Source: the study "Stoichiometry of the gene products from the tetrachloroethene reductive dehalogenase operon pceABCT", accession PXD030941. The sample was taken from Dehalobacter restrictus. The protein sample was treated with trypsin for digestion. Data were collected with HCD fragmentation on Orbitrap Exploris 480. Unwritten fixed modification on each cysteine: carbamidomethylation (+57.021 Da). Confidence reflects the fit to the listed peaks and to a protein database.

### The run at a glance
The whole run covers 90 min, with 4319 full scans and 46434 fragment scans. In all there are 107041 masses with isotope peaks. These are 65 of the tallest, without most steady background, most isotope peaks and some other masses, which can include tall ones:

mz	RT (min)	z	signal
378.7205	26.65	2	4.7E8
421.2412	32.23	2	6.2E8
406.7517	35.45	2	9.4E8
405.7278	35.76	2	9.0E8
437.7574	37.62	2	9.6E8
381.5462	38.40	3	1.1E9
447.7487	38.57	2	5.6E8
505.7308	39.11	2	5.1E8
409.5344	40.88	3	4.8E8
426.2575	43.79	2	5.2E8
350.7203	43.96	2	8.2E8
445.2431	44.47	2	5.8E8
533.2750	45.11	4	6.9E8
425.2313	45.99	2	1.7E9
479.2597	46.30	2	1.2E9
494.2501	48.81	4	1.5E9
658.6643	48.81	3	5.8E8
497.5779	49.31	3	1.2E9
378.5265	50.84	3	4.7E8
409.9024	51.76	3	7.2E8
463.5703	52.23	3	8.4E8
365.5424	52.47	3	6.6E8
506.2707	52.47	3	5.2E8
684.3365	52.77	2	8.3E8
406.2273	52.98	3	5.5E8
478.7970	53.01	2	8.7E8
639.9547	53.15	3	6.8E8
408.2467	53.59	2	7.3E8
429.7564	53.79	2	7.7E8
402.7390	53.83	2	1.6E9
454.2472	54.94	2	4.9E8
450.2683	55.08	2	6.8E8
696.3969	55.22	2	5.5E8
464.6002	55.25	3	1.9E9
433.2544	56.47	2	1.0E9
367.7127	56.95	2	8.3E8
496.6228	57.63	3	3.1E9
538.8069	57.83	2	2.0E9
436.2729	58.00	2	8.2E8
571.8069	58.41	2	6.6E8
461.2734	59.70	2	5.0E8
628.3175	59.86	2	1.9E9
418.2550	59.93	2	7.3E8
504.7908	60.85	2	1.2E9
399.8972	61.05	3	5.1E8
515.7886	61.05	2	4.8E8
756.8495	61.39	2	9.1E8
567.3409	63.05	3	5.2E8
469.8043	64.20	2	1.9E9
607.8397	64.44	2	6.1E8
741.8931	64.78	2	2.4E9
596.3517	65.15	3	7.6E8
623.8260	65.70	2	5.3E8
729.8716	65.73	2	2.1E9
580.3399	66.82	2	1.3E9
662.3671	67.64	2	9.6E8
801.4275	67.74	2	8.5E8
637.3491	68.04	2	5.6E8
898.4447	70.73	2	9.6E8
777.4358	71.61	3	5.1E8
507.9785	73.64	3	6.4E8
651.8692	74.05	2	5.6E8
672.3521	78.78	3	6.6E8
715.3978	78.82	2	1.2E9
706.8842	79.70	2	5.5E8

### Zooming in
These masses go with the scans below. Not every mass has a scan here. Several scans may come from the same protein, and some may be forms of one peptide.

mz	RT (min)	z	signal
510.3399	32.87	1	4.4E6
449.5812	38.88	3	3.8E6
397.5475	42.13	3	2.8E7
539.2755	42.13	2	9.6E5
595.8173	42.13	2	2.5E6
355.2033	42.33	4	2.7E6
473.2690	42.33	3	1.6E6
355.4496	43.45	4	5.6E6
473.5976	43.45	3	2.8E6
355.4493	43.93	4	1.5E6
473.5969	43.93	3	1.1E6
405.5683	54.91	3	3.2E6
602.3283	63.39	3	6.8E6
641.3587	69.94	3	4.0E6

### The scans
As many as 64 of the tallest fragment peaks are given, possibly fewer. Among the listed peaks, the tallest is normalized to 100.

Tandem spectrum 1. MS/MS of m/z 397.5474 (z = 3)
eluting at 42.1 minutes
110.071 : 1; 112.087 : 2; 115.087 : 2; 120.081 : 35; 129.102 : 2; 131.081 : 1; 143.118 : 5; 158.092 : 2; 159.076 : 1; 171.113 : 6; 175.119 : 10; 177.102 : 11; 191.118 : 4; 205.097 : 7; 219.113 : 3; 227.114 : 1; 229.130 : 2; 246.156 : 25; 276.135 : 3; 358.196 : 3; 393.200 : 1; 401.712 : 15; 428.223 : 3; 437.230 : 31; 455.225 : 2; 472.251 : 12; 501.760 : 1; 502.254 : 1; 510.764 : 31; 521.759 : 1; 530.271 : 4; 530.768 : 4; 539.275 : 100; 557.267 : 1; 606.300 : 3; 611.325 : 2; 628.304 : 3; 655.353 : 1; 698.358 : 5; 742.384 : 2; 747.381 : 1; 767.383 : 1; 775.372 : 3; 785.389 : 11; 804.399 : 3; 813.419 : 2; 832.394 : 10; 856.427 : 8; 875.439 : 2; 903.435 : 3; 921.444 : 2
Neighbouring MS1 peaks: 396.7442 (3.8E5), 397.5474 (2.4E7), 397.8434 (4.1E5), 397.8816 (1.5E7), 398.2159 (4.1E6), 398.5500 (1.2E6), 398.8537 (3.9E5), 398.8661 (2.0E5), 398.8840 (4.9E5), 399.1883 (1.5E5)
Proposed peptide: LGFASSRPEAR (0.99)
What each peak is: imm. R-17 (112.09); imm. F (120.08); AS-28 internal (131.08); a2 (143.12); y1-17 (158.09); AS internal (159.08); b2 (171.11); y1 (175.12); GF-28 internal (177.10); FA-28 internal (191.12); GF internal (205.10); FA internal (219.11); y2-17 (229.13); y2 (246.16); GFA internal (276.14); y6(2+) (358.20); y7-17(2+) (393.20); y7(2+) (401.71); y8-18(2+) (428.22); y8(2+) (437.23); y4-17 (455.23); y4 (472.25); y9-18(2+) (501.76); y9-17(2+) (502.25); y9(2+) (510.76); y10-18(2+) (530.27); y10-18(2+) 13C (530.77); y10(2+) (539.28); y5-17 (611.33); y6-17 (698.36); y7-17 (785.39); y8-17 (856.43)

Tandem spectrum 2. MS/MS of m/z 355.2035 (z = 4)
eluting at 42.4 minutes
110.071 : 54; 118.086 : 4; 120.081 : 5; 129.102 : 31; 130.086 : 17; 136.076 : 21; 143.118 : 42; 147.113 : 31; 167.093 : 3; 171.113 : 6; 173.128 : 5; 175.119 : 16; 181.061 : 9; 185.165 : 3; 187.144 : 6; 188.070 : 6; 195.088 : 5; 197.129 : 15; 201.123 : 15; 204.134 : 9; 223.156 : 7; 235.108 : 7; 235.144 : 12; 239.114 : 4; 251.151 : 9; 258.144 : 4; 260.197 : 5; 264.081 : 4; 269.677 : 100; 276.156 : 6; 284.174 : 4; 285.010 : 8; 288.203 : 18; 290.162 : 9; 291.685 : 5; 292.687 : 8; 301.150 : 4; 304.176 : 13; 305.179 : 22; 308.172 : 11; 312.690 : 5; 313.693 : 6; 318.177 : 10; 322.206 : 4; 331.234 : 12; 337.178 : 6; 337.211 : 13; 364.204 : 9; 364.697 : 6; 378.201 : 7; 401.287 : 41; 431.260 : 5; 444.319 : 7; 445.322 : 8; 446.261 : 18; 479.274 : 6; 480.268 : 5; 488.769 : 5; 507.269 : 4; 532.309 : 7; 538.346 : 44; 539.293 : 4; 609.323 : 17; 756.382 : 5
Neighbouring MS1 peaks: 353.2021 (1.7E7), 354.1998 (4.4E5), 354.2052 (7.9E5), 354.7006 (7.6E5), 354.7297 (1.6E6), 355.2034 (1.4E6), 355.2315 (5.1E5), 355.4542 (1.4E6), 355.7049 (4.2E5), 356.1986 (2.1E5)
Proposed peptide: QLVTHGHITINGK (0.99)
What each peak is: imm. H (110.07); y1-18 (129.10); y1-17 (130.09); y1 (147.11); y2 (204.13); y5-17(2+) (258.14); y3-17 (301.15); GHI internal (308.17); y3 (318.18); b7-18(2+) (378.20); y4 (431.26); y9(2+) (488.77); y5 (532.31); y10(2+) (539.29); b7-17 (756.38)

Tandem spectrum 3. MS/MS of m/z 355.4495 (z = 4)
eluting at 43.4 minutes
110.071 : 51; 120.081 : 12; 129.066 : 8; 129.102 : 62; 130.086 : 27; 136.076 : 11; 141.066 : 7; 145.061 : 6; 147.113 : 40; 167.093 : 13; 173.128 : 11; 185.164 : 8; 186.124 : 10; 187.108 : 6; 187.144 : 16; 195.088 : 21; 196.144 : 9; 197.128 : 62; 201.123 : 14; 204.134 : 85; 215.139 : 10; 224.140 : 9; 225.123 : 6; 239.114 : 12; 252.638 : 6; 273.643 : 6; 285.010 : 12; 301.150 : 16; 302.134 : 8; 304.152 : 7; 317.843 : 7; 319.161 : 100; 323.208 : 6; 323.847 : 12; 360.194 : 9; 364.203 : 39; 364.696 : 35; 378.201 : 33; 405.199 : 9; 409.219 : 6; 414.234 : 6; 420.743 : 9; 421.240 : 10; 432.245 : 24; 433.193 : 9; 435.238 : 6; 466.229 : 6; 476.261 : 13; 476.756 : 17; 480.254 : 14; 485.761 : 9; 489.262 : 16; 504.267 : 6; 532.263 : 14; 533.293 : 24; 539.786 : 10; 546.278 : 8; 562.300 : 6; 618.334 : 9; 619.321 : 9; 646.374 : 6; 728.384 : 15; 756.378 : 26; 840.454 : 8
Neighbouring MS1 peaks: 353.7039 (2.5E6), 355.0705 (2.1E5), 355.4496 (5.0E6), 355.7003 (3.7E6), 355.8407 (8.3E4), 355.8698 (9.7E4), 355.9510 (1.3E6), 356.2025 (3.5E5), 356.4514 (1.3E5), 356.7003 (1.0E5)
Against scan 2, the neutral mass is about 0.98 Da heavier. Recurring here: that scan's y1 and y2. Shifted by that mass, divided by the ion's charge: that scan's y3 to 319.16, y4 to 432.25, y5 to 533.29, y9(2+) to 489.26, y10(2+) to 539.79.
Proposed peptide: QLVTHGHITIN[+0.9840]GK (0.99)
What each peak is: imm. H (110.07); y1-18 (129.10); y1-17 (130.09); y1 (147.11); HG-28 internal (167.09); VT-28 internal (173.13); y2-18 (186.12); y2-17 (187.11); IT-28 internal (187.14); HG internal (195.09); IT-18 internal (197.13); VT internal (201.12); y2 (204.13); IT internal (215.14); b2-18 (224.14); b2-17 (225.12); TH internal (239.11); y3-18 (301.15); y3-17 (302.13); y3 (319.16); b3-18 (323.21); y10(3+) (360.19); b7-18(2+) (378.20); GHIT internal (409.22); y4-18 (414.23); y4 (432.25); THGH internal (433.19); b8-17(2+) (435.24); y9-18(2+) (480.25); b9-17(2+) (485.76); y9(2+) (489.26); y5 (533.29); y10(2+) (539.79); b5-17 (562.30); b6-18 (618.33); b6-17 (619.32); y6 (646.37); b7-17 (756.38); y8 (840.45)

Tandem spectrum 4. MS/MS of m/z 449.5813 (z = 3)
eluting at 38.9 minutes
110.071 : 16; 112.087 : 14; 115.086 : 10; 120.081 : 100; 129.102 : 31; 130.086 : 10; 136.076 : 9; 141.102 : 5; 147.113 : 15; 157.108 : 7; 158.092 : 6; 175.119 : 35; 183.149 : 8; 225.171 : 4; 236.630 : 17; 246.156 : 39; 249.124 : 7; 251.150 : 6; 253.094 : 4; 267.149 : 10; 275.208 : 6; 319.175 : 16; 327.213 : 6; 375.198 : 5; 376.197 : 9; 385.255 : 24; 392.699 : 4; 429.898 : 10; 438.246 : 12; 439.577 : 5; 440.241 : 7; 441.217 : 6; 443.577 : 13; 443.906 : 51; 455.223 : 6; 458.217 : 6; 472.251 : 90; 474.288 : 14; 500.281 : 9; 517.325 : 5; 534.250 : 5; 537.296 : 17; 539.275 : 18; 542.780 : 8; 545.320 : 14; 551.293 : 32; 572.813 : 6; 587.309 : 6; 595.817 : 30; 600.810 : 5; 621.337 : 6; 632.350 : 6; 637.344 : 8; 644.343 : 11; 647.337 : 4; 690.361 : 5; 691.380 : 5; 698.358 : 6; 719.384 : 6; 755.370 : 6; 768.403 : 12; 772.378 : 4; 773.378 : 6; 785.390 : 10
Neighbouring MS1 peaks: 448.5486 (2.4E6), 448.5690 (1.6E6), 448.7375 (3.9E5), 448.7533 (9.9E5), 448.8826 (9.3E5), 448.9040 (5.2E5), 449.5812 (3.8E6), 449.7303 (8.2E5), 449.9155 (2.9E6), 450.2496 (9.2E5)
Relative to scan 1, this peptide measures about 156.10 Da heavier. Recurring here: that scan's y1, y2, y4 and y10(2+). Moved by the same mass: that scan's b2 to 327.21 (b3 here).
Proposed peptide: RLGFASSRPEAR (0.99)
What each peak is: imm. R-17 (112.09); imm. F (120.08); y1-18 (157.11); y1-17 (158.09); y1 (175.12); y4(2+) (236.63); y2 (246.16); b3 (327.21); y3 (375.20); b8(2+) (438.25); precursor-18(3+) (443.58); precursor-17(3+) (443.91); y4-17 (455.22); y4 (472.25); a5 (517.33); y10(2+) (539.28); b10-17(2+) (542.78); b5 (545.32); b10(2+) (551.29); y11-17(2+) (587.31); y11(2+) (595.82); b6 (632.35); y6-17 (698.36); b7 (719.38); y7-17 (785.39)

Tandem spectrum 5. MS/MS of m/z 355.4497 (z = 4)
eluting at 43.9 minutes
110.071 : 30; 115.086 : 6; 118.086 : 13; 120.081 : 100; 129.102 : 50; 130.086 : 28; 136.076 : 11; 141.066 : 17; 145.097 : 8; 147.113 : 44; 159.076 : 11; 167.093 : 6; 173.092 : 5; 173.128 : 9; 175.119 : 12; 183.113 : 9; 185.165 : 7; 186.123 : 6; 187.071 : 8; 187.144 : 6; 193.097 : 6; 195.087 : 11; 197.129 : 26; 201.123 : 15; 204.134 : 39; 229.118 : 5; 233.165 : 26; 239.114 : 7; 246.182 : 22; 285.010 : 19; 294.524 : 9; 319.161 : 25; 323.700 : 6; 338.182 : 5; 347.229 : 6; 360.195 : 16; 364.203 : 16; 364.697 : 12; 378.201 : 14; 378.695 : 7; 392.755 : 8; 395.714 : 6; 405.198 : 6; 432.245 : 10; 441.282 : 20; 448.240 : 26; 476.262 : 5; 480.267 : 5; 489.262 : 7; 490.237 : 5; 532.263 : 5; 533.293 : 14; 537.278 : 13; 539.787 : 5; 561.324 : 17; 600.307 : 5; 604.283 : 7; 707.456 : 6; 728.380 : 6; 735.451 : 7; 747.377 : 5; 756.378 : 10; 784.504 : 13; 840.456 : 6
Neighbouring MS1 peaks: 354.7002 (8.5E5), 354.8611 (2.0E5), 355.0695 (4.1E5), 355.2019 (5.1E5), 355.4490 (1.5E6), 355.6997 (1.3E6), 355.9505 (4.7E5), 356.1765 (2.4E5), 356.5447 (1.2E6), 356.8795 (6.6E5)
The same precursor as scan 3. Recurring here: that scan's y2, y3, y4, y5, y8, y9(2+), y10(2+) and y10(3+).
Proposed peptide: QLVTHGHITIN[+0.9840]GK (0.99)
What each peak is: imm. H (110.07); y1-18 (129.10); y1-17 (130.09); y1 (147.11); y2-18 (186.12); y2 (204.13); y3 (319.16); VTH internal (338.18); y10(3+) (360.20); b7-18(2+) (378.20); b7-17(2+) (378.70); y4 (432.25); y9(2+) (489.26); y5 (533.29); y10(2+) (539.79); b7-17 (756.38); y8 (840.46)

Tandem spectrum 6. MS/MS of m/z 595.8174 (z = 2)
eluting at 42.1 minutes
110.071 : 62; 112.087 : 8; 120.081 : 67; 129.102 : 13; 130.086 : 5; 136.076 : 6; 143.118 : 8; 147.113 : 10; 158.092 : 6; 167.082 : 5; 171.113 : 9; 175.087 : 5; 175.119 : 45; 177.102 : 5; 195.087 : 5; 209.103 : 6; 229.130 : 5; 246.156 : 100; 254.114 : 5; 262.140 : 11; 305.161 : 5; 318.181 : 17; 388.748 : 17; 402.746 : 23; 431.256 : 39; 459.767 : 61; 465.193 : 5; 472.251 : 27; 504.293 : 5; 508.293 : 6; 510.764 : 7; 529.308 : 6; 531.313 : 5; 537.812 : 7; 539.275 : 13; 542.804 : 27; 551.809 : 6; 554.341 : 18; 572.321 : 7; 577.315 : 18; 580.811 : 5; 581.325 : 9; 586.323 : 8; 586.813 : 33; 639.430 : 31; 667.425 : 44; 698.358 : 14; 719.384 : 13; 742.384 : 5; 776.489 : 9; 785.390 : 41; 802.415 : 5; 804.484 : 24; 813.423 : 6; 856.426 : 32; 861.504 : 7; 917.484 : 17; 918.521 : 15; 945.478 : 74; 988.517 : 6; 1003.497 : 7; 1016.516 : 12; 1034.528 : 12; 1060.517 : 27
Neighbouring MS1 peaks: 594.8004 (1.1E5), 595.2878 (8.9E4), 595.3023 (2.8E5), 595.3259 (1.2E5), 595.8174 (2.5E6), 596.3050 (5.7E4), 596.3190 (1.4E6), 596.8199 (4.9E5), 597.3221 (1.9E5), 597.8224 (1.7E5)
The same neutral mass as scan 1, at another charge and at about the same time. Recurring here: scan 1's b2, y1, y2, y4, y9(2+) and y10(2+).
Proposed peptide: LGFASSRPEAR (0.99)
What each peak is: imm. R-17 (112.09); imm. F (120.08); a2 (143.12); y1-17 (158.09); b2 (171.11); y1 (175.12); y2-17 (229.13); y2 (246.16); b3 (318.18); y4 (472.25); y9(2+) (510.76); y10(2+) (539.28); precursor-18(2+) (586.81); y6-17 (698.36); b7 (719.38); y7-17 (785.39); y7 (802.42); y8-17 (856.43); a9 (917.48); b9 (945.48); a10 (988.52); y9-17 (1003.50); b10 (1016.52); y10-17 (1060.52)

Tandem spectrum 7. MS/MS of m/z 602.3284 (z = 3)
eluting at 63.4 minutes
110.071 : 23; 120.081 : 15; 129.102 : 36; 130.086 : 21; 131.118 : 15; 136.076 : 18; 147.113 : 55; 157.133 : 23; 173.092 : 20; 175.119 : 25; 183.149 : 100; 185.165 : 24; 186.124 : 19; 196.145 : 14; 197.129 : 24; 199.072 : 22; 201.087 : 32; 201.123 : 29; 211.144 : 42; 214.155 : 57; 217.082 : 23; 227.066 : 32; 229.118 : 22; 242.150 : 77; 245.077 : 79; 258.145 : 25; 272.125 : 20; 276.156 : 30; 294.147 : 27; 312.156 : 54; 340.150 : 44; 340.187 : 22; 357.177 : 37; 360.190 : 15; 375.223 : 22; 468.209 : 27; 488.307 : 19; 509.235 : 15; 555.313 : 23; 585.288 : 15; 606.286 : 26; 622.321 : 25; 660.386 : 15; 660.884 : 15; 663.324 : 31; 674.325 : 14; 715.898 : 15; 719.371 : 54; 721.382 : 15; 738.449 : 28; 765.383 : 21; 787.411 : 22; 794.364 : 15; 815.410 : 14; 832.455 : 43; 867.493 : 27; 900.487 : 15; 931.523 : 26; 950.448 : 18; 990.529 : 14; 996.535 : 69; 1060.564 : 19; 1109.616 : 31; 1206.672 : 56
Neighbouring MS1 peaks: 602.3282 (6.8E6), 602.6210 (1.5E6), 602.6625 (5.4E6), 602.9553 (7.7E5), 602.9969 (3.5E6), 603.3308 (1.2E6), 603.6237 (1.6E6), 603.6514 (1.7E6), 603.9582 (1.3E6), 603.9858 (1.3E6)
Proposed peptide: EDIQIPIEEHLIVEK (0.99)
What each peak is: imm. H (110.07); y1-18 (129.10); y1-17 (130.09); y1 (147.11); a2 (217.08); b2-18 (227.07); b2 (245.08); y2-18 (258.15); y2 (276.16); b3-18 (340.15); PIE internal (340.19); DIQ internal (357.18); y3 (375.22); b4-18 (468.21); y4 (488.31); IEEH internal (509.24); y9(2+) (555.31); PIEEH internal (606.29); y11(2+) (660.39); y11(2+) 13C (660.88); y12-17(2+) (715.90); PIEEHL internal (719.37); y6 (738.45); y7 (867.49); y8 (996.54); y9 (1109.62); y10 (1206.67)

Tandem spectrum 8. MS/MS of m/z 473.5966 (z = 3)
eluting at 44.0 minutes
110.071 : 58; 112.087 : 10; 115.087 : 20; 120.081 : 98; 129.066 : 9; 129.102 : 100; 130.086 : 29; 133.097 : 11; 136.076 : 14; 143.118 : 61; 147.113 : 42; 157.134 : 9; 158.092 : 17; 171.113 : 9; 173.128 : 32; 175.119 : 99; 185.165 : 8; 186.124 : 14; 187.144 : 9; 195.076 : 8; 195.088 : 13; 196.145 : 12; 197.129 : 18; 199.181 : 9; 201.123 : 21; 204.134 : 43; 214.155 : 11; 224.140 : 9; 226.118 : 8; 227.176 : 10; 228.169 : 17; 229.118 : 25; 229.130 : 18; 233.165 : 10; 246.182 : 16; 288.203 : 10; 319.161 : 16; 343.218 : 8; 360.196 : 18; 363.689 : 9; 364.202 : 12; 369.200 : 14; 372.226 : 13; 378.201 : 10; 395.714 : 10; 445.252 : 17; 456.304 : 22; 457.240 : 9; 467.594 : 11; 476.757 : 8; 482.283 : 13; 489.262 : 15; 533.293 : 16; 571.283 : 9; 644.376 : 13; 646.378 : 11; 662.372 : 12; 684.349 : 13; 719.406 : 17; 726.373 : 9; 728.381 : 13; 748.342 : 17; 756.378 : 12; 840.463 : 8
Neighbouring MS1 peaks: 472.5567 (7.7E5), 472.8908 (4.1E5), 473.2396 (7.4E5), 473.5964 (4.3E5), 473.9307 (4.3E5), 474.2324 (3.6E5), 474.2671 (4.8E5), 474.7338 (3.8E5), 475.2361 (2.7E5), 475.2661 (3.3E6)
The same neutral mass as scan 3, at another charge. The peaks in common include scan 3's y1, y2, y3, y5, y6, y8, y9(2+) and y10(3+).
Proposed peptide: QLVTHGHITIN[+0.9840]GK (0.99)
What each peak is: imm. H (110.07); y1-18 (129.10); y1-17 (130.09); y1 (147.11); y2-18 (186.12); y2 (204.13); a2 (214.16); b2-18 (224.14); y3 (319.16); y10(3+) (360.20); b7-18(2+) (378.20); precursor-18(3+) (467.59); y9(2+) (489.26); y5 (533.29); y6 (646.38); b7-17 (756.38); y8 (840.46)

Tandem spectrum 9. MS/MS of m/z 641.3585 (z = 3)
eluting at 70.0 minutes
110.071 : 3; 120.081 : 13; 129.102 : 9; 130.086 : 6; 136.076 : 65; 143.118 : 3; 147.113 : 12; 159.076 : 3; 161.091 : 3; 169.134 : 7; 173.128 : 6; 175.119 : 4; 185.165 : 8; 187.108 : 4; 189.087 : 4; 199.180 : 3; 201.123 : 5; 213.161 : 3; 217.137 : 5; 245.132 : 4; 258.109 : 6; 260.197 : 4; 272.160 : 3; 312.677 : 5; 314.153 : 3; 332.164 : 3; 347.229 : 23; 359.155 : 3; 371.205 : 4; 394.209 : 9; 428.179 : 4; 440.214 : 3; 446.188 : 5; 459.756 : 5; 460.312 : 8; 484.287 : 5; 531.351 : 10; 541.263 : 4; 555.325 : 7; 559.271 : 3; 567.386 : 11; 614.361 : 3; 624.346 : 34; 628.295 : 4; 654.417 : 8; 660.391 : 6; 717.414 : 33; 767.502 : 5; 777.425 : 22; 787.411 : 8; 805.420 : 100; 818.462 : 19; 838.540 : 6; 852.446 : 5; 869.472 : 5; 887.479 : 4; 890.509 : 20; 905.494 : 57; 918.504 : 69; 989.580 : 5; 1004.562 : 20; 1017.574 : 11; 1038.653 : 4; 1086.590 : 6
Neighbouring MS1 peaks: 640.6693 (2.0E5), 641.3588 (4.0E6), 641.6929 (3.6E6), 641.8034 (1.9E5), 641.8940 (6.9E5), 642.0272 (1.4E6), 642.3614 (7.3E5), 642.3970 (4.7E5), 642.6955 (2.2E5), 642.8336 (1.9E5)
Proposed peptide: RVDIASYLVSTGEAISIK (0.99)
What each peak is: b2-17(2+) (120.08); y1-18 (129.10); y1-17 (130.09); imm. Y (136.08); y1 (147.11); AS internal (159.08); ST-28 internal (161.09); IS-28 internal (173.13); LV-28 internal (185.17); VS internal (187.11); ST internal (189.09); IS internal (201.12); LV internal (213.16); GEA internal (258.11); y2 (260.20); IAS internal (272.16); b6-18(2+) (312.68); y3 (347.23); TGEA internal (359.16); b3 (371.21); b7-18(2+) (394.21); b8(2+) (459.76); y4 (460.31); b4 (484.29); y5 (531.35); b5 (555.33); b6-18 (624.35); y6 (660.39); y7 (717.41); a7 (777.43); b7-18 (787.41); b7 (805.42); y8 (818.46); y9-18 (887.48); a8 (890.51); y9 (905.49); b8 (918.50); a9 (989.58); y10 (1004.56); b9 (1017.57); b10-18 (1086.59)
Probably co-isolated: LMSLAISPPIIK, 2+, precursor 641.89. Ions: b2 (245.13); b3 (332.16); y5 (567.39); y6 (654.42); y7 (767.50); y8 (838.54); y10 (1038.65)

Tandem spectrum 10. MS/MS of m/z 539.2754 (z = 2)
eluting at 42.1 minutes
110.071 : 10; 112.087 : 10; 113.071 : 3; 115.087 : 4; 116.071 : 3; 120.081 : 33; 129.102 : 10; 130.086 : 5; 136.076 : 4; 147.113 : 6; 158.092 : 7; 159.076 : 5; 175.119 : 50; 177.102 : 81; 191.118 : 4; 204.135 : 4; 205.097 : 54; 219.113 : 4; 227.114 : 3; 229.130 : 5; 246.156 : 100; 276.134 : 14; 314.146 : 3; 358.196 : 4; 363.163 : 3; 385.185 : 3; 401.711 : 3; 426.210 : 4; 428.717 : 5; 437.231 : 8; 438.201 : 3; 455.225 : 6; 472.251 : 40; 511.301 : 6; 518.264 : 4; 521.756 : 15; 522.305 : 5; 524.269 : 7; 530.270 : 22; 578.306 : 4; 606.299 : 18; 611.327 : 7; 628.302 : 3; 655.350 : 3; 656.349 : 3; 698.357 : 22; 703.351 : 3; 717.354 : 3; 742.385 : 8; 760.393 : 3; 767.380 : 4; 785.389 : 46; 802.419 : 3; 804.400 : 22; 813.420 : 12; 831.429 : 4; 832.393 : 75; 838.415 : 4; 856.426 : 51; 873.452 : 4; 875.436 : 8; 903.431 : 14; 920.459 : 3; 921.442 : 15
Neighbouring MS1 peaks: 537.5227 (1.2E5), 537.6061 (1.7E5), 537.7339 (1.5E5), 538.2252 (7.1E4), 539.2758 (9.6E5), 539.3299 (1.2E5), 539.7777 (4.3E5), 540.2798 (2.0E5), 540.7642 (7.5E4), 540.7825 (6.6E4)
Against scan 6, this peptide measures about 113.08 Da lighter. The two peak together, so the shorter may have broken off the longer in the ion source. Shared peaks include that scan's y1, y2, y4 and y7. Moved by the same mass: scan 6's b3 to 205.10 (b2 here), b7 to 606.30 (b6 here), b9 to 832.39 (b8 here), b10 to 903.43 (b9 here).
Proposed peptide: GFASSRPEAR (0.99)
What each peak is: imm. R-17 (112.09); imm. F (120.08); y1-17 (158.09); AS internal (159.08); y1 (175.12); a2 (177.10); FA-28 internal (191.12); b2 (205.10); FA internal (219.11); y2-17 (229.13); y2 (246.16); b3 (276.13); y6(2+) (358.20); b4 (363.16); y7(2+) (401.71); y8-17(2+) (428.72); y8(2+) (437.23); y4-17 (455.23); y4 (472.25); precursor-18(2+) (530.27); a6 (578.31); b6 (606.30); y5-17 (611.33); y6-17 (698.36); b7 (703.35); y7-17 (785.39); y7 (802.42); a8 (804.40); b8 (832.39); y8-17 (856.43); y8 (873.45); a9 (875.44); b9 (903.43)

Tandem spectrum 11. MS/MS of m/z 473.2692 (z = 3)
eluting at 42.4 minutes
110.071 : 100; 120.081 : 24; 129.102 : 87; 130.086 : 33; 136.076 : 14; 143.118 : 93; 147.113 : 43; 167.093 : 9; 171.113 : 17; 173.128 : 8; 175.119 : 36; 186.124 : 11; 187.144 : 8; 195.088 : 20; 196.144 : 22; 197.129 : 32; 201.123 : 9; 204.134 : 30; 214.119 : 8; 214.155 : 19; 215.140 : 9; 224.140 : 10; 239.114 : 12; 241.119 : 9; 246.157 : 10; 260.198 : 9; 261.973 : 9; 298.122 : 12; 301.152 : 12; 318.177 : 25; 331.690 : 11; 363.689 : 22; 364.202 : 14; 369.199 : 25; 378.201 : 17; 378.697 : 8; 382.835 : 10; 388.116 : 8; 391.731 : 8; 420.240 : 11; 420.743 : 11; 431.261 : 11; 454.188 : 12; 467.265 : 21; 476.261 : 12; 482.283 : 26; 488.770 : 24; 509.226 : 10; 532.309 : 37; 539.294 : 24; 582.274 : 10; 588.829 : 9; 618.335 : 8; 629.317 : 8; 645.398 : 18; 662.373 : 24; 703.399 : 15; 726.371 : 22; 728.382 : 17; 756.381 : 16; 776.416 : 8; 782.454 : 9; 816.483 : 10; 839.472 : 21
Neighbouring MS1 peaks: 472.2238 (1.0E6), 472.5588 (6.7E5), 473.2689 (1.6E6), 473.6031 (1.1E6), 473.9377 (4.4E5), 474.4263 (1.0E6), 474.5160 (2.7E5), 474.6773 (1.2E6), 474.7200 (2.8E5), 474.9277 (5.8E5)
The same neutral mass as scan 2, in a different charge state and at about the same time. Shared peaks include that scan's y1, y2, y3, y4, y5, y9(2+) and y10(2+).
Proposed peptide: QLVTHGHITINGK (0.99)
What each peak is: imm. H (110.07); y1-18 (129.10); y1-17 (130.09); y1 (147.11); HG-28 internal (167.09); VT-28 internal (173.13); y2-18 (186.12); IT-28 internal (187.14); HG internal (195.09); IT-18 internal (197.13); VT internal (201.12); y2 (204.13); a2 (214.16); IT internal (215.14); b2-18 (224.14); TH internal (239.11); y3-17 (301.15); y3 (318.18); b7-18(2+) (378.20); b7-17(2+) (378.70); y7(2+) (391.73); y8(2+) (420.24); y8(2+) 13C (420.74); y4 (431.26); precursor-18(3+) (467.27); y9(2+) (488.77); y5 (532.31); y10(2+) (539.29); y11(2+) (588.83); b6-18 (618.34); y6 (645.40); b7-17 (756.38); y7 (782.45); y8 (839.47)
Probably co-isolated: GLQEM[+15.9949]NPM[+15.9949]LGHR, 3+, precursor 472.22. Ions: b2 (171.11); y1 (175.12); y3 (369.20); y4 (482.28); y5 (629.32); y6 (726.37)

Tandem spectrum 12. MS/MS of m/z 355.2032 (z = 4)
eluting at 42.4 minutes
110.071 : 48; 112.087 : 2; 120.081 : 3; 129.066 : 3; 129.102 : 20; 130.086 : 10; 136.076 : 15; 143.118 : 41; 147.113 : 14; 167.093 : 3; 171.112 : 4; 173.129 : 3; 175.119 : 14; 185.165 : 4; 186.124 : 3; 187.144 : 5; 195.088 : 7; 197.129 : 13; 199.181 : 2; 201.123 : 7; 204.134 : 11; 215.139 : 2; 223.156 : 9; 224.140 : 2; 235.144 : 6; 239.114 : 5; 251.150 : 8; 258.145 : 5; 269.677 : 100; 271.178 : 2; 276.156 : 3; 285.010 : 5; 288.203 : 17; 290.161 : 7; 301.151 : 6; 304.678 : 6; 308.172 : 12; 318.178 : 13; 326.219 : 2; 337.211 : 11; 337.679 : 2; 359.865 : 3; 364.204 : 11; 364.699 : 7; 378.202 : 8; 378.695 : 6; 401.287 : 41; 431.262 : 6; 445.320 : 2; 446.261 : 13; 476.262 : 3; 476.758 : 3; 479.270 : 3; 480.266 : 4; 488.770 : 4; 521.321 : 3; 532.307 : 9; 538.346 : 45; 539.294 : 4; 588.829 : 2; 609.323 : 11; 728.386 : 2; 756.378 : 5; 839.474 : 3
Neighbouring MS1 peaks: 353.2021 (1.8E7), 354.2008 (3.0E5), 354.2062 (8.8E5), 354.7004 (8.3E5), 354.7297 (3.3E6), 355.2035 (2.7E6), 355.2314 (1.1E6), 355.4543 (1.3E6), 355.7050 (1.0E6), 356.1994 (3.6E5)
The same precursor as scan 2 and at about the same time. Shared peaks include that scan's y1, y2, y3, y4, y5, y9(2+) and y10(2+).
Proposed peptide: QLVTHGHITINGK (0.99)
What each peak is: imm. H (110.07); y1-18 (129.10); y1-17 (130.09); y1 (147.11); y2-18 (186.12); y2 (204.13); b2-18 (224.14); y5-17(2+) (258.15); y3-17 (301.15); GHI internal (308.17); y3 (318.18); y10(3+) (359.87); b7-18(2+) (378.20); b7-17(2+) (378.70); y4 (431.26); y9(2+) (488.77); y5 (532.31); y10(2+) (539.29); y11(2+) (588.83); b7-17 (756.38); y8 (839.47)

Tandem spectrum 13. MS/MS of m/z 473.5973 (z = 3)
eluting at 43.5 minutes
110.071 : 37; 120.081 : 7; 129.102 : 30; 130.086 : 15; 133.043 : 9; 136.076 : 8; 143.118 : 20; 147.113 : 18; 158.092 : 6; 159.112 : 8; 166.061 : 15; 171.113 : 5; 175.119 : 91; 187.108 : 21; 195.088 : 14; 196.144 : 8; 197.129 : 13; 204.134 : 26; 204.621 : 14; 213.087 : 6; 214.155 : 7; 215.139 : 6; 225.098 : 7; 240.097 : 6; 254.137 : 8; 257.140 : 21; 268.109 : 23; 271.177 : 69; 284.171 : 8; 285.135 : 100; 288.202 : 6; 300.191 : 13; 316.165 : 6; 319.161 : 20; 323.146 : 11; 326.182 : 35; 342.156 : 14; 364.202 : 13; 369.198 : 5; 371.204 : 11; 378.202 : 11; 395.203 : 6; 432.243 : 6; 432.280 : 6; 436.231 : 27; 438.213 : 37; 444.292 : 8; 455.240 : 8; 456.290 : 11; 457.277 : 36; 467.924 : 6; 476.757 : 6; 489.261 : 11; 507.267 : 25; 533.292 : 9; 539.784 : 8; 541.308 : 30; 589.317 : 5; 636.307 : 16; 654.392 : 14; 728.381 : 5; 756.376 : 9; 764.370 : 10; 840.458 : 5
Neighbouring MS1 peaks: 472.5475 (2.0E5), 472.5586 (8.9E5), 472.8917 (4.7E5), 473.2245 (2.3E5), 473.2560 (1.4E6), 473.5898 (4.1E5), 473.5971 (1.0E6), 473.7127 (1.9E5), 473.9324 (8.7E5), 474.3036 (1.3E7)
The same neutral mass as scan 5, at another charge and at about the same time. Shared peaks include that scan's y1, y2, y3, y4, y5, y8, y9(2+) and y10(2+).
Proposed peptide: QLVTHGHITIN[+0.9840]GK (0.99)
What each peak is: imm. H (110.07); y1-18 (129.10); y1-17 (130.09); y1 (147.11); y2-17 (187.11); y2 (204.13); a2 (214.16); y3 (319.16); b7-18(2+) (378.20); VTHG internal (395.20); y4 (432.24); precursor-17(3+) (467.92); y9(2+) (489.26); y5 (533.29); y10(2+) (539.78); y11(2+) (589.32); b7-17 (756.38); y8 (840.46)

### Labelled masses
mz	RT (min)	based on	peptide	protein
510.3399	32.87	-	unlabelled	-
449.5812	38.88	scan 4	RLGFASSRPEAR	rpsD
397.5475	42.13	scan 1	LGFASSRPEAR	rpsD
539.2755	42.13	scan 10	GFASSRPEAR	rpsD
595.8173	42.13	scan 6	LGFASSRPEAR	rpsD
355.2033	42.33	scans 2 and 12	QLVTHGHITINGK	rpsD
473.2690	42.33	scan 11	QLVTHGHITINGK	rpsD
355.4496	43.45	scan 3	QLVTHGHITIN[+0.9840]GK	rpsD
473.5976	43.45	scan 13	QLVTHGHITIN[+0.9840]GK	rpsD
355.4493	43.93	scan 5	QLVTHGHITIN[+0.9840]GK	rpsD
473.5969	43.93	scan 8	QLVTHGHITIN[+0.9840]GK	rpsD
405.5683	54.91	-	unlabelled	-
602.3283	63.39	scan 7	EDIQIPIEEHLIVEK	rpsD
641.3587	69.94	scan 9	RVDIASYLVSTGEAISIK	rpsD

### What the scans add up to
- Scans 1, 2, 3, 4, 5, 6, 7, 8, 9, 10, 11, 12 and 13: 6 peptides of Small ribosomal subunit protein uS4 (rpsD, A0A857DGL1). These scans cover residues 107-149 and 192-206 of its 209 residues.